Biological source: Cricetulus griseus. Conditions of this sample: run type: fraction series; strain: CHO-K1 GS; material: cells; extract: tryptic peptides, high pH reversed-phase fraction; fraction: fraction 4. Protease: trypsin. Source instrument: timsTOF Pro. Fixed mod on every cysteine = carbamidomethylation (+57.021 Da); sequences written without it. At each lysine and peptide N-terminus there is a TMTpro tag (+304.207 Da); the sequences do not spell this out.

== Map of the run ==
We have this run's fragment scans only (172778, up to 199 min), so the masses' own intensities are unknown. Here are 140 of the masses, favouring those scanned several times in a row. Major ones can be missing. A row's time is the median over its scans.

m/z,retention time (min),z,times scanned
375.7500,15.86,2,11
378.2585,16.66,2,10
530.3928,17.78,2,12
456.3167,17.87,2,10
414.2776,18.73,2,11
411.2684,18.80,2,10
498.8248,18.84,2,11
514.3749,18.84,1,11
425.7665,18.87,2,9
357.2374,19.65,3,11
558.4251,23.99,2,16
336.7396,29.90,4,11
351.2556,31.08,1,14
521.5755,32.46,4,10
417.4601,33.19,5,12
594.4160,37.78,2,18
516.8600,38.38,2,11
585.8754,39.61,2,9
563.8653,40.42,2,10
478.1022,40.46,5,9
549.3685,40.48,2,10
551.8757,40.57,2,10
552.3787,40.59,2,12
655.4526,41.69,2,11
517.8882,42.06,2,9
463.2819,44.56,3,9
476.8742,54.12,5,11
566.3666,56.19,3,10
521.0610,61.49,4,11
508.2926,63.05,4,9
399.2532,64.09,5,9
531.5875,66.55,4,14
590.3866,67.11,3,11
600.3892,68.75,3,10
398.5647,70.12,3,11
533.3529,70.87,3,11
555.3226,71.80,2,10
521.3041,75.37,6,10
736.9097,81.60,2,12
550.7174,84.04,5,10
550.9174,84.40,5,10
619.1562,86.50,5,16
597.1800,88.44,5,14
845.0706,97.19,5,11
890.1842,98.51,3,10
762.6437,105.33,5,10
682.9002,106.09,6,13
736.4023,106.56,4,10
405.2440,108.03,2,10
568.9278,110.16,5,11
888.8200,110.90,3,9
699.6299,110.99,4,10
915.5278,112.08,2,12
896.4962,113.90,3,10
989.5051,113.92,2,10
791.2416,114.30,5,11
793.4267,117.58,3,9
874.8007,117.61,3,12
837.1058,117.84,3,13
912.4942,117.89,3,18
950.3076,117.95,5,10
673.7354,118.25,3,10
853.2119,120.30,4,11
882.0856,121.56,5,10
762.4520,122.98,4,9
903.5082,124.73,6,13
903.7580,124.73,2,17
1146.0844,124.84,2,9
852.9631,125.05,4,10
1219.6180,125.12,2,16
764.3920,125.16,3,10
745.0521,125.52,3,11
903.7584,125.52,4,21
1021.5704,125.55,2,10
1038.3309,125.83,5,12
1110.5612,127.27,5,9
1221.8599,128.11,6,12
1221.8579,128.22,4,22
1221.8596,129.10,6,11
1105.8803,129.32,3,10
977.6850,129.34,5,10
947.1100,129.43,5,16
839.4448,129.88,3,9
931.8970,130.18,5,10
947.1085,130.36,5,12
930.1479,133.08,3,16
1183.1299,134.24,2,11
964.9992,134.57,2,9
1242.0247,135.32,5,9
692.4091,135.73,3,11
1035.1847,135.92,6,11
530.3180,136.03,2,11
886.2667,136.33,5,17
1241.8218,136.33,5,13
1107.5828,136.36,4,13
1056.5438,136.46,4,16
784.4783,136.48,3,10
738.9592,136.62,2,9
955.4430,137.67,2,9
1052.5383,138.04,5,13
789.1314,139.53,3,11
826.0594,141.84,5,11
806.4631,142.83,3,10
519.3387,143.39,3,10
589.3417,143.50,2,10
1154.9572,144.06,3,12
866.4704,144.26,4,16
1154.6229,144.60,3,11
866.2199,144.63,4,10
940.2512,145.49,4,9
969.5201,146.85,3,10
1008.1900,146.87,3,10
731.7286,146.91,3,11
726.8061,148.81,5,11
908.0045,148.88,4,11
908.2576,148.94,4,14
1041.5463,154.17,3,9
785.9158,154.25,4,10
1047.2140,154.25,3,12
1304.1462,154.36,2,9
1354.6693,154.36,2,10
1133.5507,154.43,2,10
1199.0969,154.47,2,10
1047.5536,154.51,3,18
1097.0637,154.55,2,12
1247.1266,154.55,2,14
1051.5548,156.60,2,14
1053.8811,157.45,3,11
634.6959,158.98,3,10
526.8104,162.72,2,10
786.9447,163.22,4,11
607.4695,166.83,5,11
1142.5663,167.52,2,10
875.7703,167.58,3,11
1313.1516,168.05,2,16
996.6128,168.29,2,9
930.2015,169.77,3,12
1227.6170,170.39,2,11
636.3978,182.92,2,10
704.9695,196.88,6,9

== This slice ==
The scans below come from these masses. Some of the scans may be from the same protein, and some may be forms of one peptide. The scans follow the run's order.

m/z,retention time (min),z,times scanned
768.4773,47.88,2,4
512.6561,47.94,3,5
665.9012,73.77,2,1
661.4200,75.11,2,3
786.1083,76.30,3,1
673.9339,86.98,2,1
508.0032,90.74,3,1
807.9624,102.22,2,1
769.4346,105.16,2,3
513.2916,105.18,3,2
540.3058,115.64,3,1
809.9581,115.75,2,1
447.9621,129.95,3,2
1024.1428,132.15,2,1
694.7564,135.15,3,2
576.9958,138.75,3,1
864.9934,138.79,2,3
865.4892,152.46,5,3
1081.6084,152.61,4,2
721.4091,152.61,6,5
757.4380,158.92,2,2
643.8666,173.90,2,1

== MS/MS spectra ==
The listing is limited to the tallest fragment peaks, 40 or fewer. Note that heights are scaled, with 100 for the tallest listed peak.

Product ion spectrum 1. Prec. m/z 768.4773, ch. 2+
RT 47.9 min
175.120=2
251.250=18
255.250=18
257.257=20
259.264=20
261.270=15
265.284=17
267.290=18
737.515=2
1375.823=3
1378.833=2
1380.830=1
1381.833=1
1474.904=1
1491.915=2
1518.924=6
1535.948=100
Ion assignments: 175.120 is y1, 737.515 is b1, 1535.948 is p
Likeliest peptide: KLTPQGQR, 0.90

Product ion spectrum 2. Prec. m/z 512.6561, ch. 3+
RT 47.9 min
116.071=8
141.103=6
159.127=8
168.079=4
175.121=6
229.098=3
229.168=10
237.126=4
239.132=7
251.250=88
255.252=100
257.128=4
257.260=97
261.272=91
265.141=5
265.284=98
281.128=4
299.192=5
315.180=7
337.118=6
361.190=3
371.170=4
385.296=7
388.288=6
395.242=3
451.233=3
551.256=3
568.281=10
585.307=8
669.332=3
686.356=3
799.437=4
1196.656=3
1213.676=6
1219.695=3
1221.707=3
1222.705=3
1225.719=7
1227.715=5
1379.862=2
Ion assignments: 175.121 is y1, 585.307 is y5, 686.356 is y6, 799.437 is y7, 568.281 is y5-NH3, 669.332 is y6-NH3
Likeliest peptide: KLTPQGQR, 0.90

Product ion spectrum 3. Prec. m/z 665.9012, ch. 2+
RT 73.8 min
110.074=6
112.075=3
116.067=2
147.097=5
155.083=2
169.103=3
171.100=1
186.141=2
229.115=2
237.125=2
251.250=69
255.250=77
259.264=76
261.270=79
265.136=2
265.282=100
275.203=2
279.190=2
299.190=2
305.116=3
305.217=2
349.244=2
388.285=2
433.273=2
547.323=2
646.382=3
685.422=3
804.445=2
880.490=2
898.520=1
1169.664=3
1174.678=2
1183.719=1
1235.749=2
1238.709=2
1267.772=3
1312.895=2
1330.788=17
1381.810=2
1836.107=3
Ion assignments: 898.520 is y6, 433.273 is b1, 547.323 is b3, 880.490 is b6, 305.217 is cleaved tag
Likeliest peptide: QGGFSVK, 0.25

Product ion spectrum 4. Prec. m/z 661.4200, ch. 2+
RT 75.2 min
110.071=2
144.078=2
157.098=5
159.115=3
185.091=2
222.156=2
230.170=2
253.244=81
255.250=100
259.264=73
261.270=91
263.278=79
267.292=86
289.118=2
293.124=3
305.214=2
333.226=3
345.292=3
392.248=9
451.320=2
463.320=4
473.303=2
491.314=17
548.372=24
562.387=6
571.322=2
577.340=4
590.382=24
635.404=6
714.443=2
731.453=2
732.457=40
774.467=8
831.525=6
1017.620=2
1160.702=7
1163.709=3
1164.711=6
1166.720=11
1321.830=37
Ion assignments: no assignments
Likeliest peptide: no confident match

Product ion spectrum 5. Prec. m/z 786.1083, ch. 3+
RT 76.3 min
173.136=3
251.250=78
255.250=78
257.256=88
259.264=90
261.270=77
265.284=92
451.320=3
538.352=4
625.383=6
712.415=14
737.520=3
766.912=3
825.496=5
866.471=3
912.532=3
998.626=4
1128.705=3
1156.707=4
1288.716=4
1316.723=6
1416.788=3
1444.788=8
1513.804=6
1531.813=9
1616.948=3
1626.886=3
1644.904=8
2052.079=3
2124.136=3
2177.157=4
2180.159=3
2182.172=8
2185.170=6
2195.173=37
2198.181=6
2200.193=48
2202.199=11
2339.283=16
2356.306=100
Ion assignments: 451.320 is y1, 538.352 is y2, 625.383 is y3, 712.415 is y4, 825.496 is y5, 912.532 is y6, 737.520 is b1, 998.626 is b3, 1156.707 is b5, 1316.723 is b6, 1444.788 is b7, 1531.813 is b8, 1644.904 is b9, 866.471 is b10++, 1513.804 is b8-H2O, 1626.886 is b9-H2O, 1128.705 is a5, 1416.788 is a7, 2356.306 is p
Likeliest peptide: KNFGTCQSLSSSK, 0.90

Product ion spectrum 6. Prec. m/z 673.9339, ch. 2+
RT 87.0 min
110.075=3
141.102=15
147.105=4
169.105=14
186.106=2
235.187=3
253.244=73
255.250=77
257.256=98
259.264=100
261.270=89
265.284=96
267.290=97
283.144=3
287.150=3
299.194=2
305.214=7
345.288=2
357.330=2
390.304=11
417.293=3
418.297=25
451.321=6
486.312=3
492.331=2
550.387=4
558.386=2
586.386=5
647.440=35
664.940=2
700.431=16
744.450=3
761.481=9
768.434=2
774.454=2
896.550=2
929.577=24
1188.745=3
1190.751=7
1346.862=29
Ion assignments: 451.321 is y1, 550.387 is y2, 647.440 is y3, 761.481 is y4, 929.577 is y6, 418.297 is b1, 586.386 is b3, 700.431 is b4, 896.550 is b6, 744.450 is y4-NH3, 390.304 is a1, 558.386 is a3, 1346.862 is p, 305.214 is cleaved tag
Likeliest peptide: LPANPVK, 0.99

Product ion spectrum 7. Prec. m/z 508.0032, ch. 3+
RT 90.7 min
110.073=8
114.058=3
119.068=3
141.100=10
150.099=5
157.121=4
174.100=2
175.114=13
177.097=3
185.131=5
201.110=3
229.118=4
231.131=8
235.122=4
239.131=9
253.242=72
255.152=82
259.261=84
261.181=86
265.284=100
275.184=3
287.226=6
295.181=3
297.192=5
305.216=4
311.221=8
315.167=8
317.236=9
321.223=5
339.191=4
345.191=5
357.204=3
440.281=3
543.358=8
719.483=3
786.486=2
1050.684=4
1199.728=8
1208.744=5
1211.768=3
Ion assignments: 543.358 is y5, 1050.684 is b4, 305.216 is cleaved tag
Likeliest peptide: KLEAALIR, 0.90

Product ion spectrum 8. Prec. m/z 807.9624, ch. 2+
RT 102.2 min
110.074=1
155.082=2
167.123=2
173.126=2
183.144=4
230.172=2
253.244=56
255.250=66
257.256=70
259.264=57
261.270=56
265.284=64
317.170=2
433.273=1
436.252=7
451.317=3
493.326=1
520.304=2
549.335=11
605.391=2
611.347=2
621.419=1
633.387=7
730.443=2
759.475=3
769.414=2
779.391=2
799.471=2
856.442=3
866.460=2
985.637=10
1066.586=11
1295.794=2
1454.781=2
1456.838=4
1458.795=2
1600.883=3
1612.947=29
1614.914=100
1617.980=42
Ion assignments: 451.317 is y1, 611.347 is y2, 769.414 is y4, 856.442 is y5, 1066.586 is y7, 436.252 is b1, 549.335 is b2, 759.475 is b4, 1614.914 is p
Likeliest peptide: MLPISGTCK, 0.90

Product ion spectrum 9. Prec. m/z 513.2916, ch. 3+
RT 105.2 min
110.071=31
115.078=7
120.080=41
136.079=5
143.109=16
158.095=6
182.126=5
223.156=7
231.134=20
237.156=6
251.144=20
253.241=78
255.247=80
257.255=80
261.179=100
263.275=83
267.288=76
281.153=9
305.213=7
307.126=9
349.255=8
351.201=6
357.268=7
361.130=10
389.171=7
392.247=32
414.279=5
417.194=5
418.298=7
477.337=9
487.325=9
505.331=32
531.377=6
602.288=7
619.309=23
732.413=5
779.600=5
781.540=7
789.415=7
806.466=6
Ion assignments: 619.309 is y5, 732.413 is y6, 789.415 is y7, 392.247 is b1, 505.331 is b2, 806.466 is b5, 158.095 is y1-NH3, 602.288 is y5-NH3, 487.325 is b2-H2O, 477.337 is a2, 120.080 is Imm-F, 305.213 is cleaved tag
Likeliest peptide: SLPFGLQSTQR, 0.99

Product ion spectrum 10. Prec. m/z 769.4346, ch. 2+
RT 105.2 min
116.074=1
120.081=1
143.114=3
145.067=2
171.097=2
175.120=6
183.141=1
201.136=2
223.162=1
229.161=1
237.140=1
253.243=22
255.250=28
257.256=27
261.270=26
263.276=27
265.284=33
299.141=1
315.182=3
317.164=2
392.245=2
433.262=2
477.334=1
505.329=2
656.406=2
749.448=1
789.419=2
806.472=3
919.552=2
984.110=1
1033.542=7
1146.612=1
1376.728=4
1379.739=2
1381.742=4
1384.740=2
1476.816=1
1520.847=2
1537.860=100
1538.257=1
Same neutral mass as scan 9, at another charge and at about the same time. Recurring here: that scan's b1, b2, b5 and y7.
Ion assignments: 175.120 is y1, 789.419 is y7, 1033.542 is y9, 1146.612 is y10, 392.245 is b1, 505.329 is b2, 749.448 is b4, 806.472 is b5, 919.552 is b6, 477.334 is a2, 1537.860 is p, 120.081 is Imm-F
Likeliest peptide: SLPFGLQSTQR, 0.90

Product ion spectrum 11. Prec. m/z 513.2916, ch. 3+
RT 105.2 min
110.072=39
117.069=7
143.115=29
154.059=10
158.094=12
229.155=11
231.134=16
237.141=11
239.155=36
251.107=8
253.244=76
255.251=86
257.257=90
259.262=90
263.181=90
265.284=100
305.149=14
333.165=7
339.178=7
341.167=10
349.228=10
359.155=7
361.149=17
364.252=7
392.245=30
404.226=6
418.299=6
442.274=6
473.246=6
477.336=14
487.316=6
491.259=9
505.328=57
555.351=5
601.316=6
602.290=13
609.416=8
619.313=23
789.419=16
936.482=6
Same precursor as scan 9 and at about the same time. Recurring here: that scan's b1, b2, y5 and y7.
Ion assignments: 404.226 is y3, 491.259 is y4, 619.313 is y5, 789.419 is y7, 936.482 is y8, 392.245 is b1, 505.328 is b2, 158.094 is y1-NH3, 473.246 is y4-H2O, 602.290 is y5-NH3, 487.316 is b2-H2O, 364.252 is a1, 477.336 is a2
Likeliest peptide: SLPFGLQSTQR, 0.99

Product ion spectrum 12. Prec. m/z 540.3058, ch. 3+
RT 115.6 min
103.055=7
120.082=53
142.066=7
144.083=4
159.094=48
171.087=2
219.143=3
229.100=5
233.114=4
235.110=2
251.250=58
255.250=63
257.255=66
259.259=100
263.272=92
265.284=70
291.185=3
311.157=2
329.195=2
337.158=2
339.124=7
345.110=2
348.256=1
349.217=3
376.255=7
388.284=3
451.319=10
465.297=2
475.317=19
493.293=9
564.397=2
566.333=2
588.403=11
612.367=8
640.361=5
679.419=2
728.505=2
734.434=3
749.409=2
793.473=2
Ion assignments: 451.319 is y1, 564.397 is y2, 793.473 is y5, 493.293 is b2, 640.361 is b3, 465.297 is a2, 612.367 is a3, 120.082 is Imm-F, 159.094 is Imm-W
Likeliest peptide: TSFWGGDLK, 0.98

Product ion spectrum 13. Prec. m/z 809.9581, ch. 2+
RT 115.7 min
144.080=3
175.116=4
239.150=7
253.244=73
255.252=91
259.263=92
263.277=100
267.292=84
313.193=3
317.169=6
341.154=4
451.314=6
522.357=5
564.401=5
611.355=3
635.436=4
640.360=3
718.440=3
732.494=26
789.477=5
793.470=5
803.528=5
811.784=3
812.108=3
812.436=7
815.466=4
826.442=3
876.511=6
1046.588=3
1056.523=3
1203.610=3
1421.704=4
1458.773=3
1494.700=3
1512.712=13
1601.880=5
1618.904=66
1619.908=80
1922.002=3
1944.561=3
The same neutral mass as scan 12, at another charge and at about the same time. The peaks in common include that scan's b3, y1, y2 and y5.
Ion assignments: 451.314 is y1, 564.401 is y2, 793.470 is y5, 640.360 is b3, 826.442 is b4, 718.440 is y4-H2O, 1618.904 is p, 1619.908 is p M+1
Likeliest peptide: TSFWGGDLK, 0.90

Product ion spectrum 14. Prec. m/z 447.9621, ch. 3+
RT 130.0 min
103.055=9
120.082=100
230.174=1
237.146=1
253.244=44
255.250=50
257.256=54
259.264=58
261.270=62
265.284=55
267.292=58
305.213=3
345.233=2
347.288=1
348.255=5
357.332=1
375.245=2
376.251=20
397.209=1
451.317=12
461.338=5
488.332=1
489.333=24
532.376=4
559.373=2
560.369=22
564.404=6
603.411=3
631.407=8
Ion assignments: 451.317 is y1, 564.404 is y2, 376.251 is b1, 489.333 is b2, 560.369 is b3, 631.407 is b4, 348.255 is a1, 461.338 is a2, 532.376 is a3, 603.411 is a4, 120.082 is Imm-F, 305.213 is cleaved tag
Likeliest peptide: ALAAFLK, 0.99

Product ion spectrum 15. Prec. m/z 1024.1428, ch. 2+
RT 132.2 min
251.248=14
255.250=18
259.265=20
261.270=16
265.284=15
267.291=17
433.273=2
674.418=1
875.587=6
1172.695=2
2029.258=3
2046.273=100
Ion assignments: 875.587 is y5, 433.273 is b1, 674.418 is b3, 1172.695 is b8
Likeliest peptide: QQLQVTAVPTLLK, 0.90

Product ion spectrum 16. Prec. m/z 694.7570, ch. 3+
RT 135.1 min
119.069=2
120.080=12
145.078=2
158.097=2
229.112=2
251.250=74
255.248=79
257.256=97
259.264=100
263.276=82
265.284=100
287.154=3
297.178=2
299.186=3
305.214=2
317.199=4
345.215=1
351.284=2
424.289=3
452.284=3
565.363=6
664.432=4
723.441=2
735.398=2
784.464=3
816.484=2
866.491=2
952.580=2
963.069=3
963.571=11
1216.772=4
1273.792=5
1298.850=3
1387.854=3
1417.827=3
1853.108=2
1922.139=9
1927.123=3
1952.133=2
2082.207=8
Ion assignments: 784.464 is y3, 1216.772 is y4, 452.284 is b1, 565.363 is b2, 664.432 is b3, 866.491 is b5, 723.441 is b7++, 816.484 is b8++, 424.289 is a1, 120.080 is Imm-F, 305.214 is cleaved tag
Likeliest peptide: FLVSDKFWK, 0.90

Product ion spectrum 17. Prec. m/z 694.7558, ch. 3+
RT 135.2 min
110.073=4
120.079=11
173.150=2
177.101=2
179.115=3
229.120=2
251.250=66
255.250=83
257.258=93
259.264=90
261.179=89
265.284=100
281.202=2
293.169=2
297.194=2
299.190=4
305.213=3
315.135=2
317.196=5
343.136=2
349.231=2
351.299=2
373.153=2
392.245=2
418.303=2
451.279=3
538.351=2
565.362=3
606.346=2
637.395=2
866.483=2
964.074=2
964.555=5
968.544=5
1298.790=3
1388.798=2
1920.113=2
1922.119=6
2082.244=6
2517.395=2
Ion assignments: 637.395 is y2, 565.362 is b2, 866.483 is b5, 1298.790 is b6, 2082.244 is p, 120.079 is Imm-F, 305.213 is cleaved tag
Likeliest peptide: FLVSDKFWK, 0.90

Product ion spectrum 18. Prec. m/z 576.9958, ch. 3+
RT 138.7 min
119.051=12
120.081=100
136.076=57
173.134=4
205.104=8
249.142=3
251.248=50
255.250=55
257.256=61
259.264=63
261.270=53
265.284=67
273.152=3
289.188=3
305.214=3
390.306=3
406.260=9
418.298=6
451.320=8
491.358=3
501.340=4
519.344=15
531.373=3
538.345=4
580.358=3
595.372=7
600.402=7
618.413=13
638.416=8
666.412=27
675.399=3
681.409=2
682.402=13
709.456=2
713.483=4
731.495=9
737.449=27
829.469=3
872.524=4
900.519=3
Ion assignments: 451.320 is y1, 538.345 is y2, 595.372 is y3, 682.402 is y4, 829.469 is y5, 406.260 is b1, 519.344 is b2, 666.412 is b3, 737.449 is b4, 900.519 is b5, 638.416 is a3, 709.456 is a4, 120.081 is Imm-F, 136.076 is Imm-Y, 305.214 is cleaved tag
Likeliest peptide: TIFAYFSGSK, 0.99

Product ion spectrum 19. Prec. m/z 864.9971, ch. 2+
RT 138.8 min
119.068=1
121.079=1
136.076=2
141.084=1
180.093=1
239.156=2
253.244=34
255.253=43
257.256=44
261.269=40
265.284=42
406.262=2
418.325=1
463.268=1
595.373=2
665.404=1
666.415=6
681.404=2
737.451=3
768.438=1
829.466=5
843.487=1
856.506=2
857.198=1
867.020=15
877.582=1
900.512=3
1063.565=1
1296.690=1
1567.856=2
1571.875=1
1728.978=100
The same neutral mass as scan 18, at another charge and at about the same time. The peaks in common include scan 18's b1, b3, b4, b5, y3 and y5.
Ion assignments: 595.373 is y3, 829.466 is y5, 1063.565 is y7, 406.262 is b1, 666.415 is b3, 737.451 is b4, 900.512 is b5, 1728.978 is p, 136.076 is Imm-Y
Likeliest peptide: TIFAYFSGSK, 0.90

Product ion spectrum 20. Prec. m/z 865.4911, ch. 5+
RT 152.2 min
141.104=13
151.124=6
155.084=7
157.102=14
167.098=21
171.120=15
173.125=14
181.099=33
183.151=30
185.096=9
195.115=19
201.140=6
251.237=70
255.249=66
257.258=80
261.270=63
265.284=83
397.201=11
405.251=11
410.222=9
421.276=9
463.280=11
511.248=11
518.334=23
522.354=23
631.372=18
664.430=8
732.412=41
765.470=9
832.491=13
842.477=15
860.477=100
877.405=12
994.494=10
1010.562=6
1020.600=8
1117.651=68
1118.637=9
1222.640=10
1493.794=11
Ion assignments: 522.354 is y2, 664.430 is y4, 765.470 is y5, 1020.600 is y8, 1117.651 is y9, 463.280 is b2, 631.372 is b4, 732.412 is b5, 860.477 is b6, 842.477 is b6-H2O, 405.251 is internal-PPPL, 511.248 is internal-PPSATG, 518.334 is internal-PPPLL
Likeliest peptide: ASPATQPPPLLPPSATGPDATVVGSAPTPLLPPSATAAAK, 0.60

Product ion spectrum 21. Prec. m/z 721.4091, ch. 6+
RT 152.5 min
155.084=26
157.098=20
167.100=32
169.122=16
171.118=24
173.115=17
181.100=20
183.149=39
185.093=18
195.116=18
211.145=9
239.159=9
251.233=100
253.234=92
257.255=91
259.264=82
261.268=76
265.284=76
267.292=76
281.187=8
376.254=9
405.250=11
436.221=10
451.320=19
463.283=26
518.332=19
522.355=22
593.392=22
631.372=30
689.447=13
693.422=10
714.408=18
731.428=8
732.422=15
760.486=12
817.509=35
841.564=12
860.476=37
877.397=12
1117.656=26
Ion assignments: 451.320 is y1, 522.355 is y2, 593.392 is y3, 1117.656 is y9, 376.254 is b1, 463.283 is b2, 631.372 is b4, 732.422 is b5, 860.476 is b6, 714.408 is b5-H2O
Likeliest peptide: ASPATQPPPLLPPSATGPDATVVGSAPTPLLPPSATAAAK, 0.60

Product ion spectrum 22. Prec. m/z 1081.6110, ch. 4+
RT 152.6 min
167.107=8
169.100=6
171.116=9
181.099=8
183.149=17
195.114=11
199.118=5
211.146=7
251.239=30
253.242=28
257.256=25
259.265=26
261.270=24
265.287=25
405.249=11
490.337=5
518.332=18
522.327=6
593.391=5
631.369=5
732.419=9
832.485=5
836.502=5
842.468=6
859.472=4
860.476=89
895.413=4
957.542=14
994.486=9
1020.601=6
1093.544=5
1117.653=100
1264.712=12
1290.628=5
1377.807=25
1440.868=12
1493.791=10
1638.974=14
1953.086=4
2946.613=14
Ion assignments: 593.391 is y3, 836.502 is y6, 1020.601 is y8, 1117.653 is y9, 1440.868 is y12, 1638.974 is y14, 2946.613 is y29, 631.369 is b4, 732.419 is b5, 860.476 is b6, 957.542 is b7, 1264.712 is b10, 1377.807 is b11, 842.468 is b6-H2O, 832.485 is a6, 195.114 is internal-PP, 405.249 is internal-PPPL, 518.332 is internal-PPPLL, 522.327 is internal-PTPLL
Likeliest peptide: ASPATQPPPLLPPSATGPDATVVGSAPTPLLPPSATAAAK, 0.90

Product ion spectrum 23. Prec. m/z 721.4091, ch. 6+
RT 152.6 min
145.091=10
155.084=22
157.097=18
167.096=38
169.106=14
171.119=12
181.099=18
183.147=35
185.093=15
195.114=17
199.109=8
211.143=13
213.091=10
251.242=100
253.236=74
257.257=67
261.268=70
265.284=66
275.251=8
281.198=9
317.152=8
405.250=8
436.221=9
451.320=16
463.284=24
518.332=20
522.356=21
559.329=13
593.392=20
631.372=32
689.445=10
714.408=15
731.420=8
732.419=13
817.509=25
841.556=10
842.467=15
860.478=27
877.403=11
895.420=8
Same neutral mass as scan 22, in a different charge state and at about the same time. The peaks in common include that scan's b4, b5, b6 and y3.
Ion assignments: 451.320 is y1, 522.356 is y2, 593.392 is y3, 559.329 is y9++, 463.284 is b2, 631.372 is b4, 732.419 is b5, 860.478 is b6, 714.408 is b5-H2O, 842.467 is b6-H2O, 405.250 is internal-PPPL, 518.332 is internal-PPPLL
Likeliest peptide: ASPATQPPPLLPPSATGPDATVVGSAPTPLLPPSATAAAK, 0.60

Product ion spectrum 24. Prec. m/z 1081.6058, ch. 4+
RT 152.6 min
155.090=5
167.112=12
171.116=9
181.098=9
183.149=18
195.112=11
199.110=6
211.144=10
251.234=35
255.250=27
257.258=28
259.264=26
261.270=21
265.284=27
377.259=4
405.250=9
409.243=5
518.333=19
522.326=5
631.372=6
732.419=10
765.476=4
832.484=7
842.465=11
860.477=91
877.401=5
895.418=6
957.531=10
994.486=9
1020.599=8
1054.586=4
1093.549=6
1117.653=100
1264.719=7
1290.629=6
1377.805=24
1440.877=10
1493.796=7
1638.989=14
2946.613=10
Same precursor as scan 22 and at about the same time. Shared peaks include that scan's b6, b7, b10, b11, y8, y9, y12 and y29.
Ion assignments: 765.476 is y5, 1020.599 is y8, 1117.653 is y9, 1440.877 is y12, 2946.613 is y29, 631.372 is b4, 732.419 is b5, 860.477 is b6, 957.531 is b7, 1054.586 is b8, 1264.719 is b10, 1377.805 is b11, 842.465 is b6-H2O, 832.484 is a6, 183.149 is internal-PL-CO, 195.112 is internal-PP, 211.144 is internal-PL, 405.250 is internal-PPPL, 409.243 is internal-PTPL, 518.333 is internal-PPPLL, 522.326 is internal-PTPLL
Likeliest peptide: ASPATQPPPLLPPSATGPDATVVGSAPTPLLPPSATAAAK, 0.90

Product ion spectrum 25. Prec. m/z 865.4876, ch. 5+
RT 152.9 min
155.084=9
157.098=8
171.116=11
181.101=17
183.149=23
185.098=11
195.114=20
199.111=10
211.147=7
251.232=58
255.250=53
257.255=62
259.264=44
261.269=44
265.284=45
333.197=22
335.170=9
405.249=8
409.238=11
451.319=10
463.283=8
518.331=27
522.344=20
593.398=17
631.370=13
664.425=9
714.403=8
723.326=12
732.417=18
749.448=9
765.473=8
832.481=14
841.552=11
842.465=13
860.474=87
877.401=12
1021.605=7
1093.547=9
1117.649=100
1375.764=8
Same neutral mass as scan 24, at another charge and at about the same time. Recurring here: that scan's b4, b5, b6, y5 and y9.
Ion assignments: 451.319 is y1, 593.398 is y3, 664.425 is y4, 765.473 is y5, 1117.649 is y9, 463.283 is b2, 631.370 is b4, 732.417 is b5, 860.474 is b6, 714.403 is b5-H2O, 842.465 is b6-H2O, 832.481 is a6, 405.249 is internal-PPPL, 518.331 is internal-PPPLL
Likeliest peptide: ASPATQPPPLLPPSATGPDATVVGSAPTPLLPPSATAAAK, 0.60

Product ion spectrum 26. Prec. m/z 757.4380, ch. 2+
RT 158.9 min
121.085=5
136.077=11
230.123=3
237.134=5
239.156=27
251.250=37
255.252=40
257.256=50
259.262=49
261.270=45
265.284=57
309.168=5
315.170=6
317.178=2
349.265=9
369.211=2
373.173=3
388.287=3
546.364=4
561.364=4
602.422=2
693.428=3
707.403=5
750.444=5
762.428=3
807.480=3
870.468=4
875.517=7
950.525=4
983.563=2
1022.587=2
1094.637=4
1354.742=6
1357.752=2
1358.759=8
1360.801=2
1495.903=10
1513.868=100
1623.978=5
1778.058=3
Ion assignments: 1094.637 is y9, 762.428 is b4, 875.517 is b5, 1022.587 is b6, 1513.868 is p
Likeliest peptide: DLTQLFVFAR, 0.90

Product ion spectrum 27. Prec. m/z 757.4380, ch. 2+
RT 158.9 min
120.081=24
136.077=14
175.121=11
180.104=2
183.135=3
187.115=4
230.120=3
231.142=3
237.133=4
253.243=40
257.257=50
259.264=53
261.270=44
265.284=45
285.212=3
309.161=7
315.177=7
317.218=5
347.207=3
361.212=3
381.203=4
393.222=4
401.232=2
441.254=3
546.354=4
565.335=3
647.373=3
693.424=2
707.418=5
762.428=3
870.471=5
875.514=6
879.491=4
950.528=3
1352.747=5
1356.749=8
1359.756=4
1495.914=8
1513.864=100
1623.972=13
Ion assignments: 175.121 is y1, 393.222 is y3, 762.428 is b4, 875.514 is b5, 1513.864 is p, 120.081 is Imm-F
Likeliest peptide: DLTQLFVFAR, 0.90

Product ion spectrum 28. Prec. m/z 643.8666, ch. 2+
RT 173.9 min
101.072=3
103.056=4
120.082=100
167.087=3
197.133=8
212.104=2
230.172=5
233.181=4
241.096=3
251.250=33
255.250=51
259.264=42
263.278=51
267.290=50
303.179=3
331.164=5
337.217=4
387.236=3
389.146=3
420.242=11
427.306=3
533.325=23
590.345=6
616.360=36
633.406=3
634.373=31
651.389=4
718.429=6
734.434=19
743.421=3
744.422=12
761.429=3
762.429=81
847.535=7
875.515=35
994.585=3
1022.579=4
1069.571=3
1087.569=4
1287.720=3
Against scan 26, the neutral mass is about 227.14 Da lighter. Shared peaks include scan 26's b4, b5 and b6.
Ion assignments: 420.242 is b1, 533.325 is b2, 634.373 is b3, 762.429 is b4, 875.515 is b5, 1022.579 is b6, 616.360 is b3-H2O, 744.422 is b4-H2O, 734.434 is a4, 994.585 is a6, 101.072 is Imm-Q, 120.082 is Imm-F
Likeliest peptide: DLTQLFVF, 0.98

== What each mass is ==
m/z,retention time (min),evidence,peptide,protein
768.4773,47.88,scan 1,KLTPQGQR,Small ribosomal subunit protein eS19 (A0A061HVT8)
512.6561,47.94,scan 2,KLTPQGQR,Small ribosomal subunit protein eS19 (A0A061HVT8)
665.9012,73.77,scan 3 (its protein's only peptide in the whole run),QGGFSVK (only a guess),"Exo5, if the peptide is right (rests on one peptide)"
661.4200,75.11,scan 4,unknown,-
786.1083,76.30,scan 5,KNFGTCQSLSSSK,Dpp7
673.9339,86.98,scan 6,LPANPVK,Dpp7
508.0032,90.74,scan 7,KLEAALIR,Dpp7
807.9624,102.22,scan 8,MLPISGTCK,THUMP domain-containing protein 1 (A0A061IDD6)
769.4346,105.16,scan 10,SLPFGLQSTQR,Dpp7
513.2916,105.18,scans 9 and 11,SLPFGLQSTQR,Dpp7
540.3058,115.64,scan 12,TSFWGGDLK,Dpp7
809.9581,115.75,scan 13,TSFWGGDLK,Dpp7
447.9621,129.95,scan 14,ALAAFLK,Small ribosomal subunit protein eS19 (A0A061HVT8)
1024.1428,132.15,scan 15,QQLQVTAVPTLLK,Thioredoxin domain-containing protein 17 (G3HSA7)
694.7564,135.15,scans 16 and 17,FLVSDKFWK,Dpp7
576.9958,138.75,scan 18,TIFAYFSGSK,Thioredoxin domain-containing protein 17 (G3HSA7)
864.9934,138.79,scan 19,TIFAYFSGSK,Thioredoxin domain-containing protein 17 (G3HSA7)
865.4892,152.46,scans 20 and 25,ASPATQPPPLLPPSATGPDATVVGSAPTPLLPPSATAAAK (uncertain),"Khdrbs1, if the peptide is right"
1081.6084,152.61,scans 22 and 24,ASPATQPPPLLPPSATGPDATVVGSAPTPLLPPSATAAAK,Khdrbs1
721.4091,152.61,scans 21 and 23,ASPATQPPPLLPPSATGPDATVVGSAPTPLLPPSATAAAK (uncertain),"Khdrbs1, if the peptide is right"
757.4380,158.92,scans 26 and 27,DLTQLFVFAR,Dpp7
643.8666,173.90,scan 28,DLTQLFVF,Dpp7

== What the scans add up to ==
- Scans 1, 2 and 14: 2 peptides of Small ribosomal subunit protein eS19 (LOC113830751, A0A061HVT8). These scans cover residues 17-23 and 122-129 of its 145 residues.
- Scans 5, 6, 7, 9, 10, 11, 12, 13, 16, 17, 26, 27 and 28: 8 peptides of Dipeptidyl peptidase 2 (Dpp7, G3IN86). These scans cover residues 67-75, 123-133, 251-273, 294-300, 407-415 and 473-480 of its 506 residues.
- Scans 15, 18 and 19: 2 peptides of Thioredoxin domain-containing protein 17 (I79_013736, G3HSA7). These scans cover residues 79-88 and 139-151 of its 176 residues.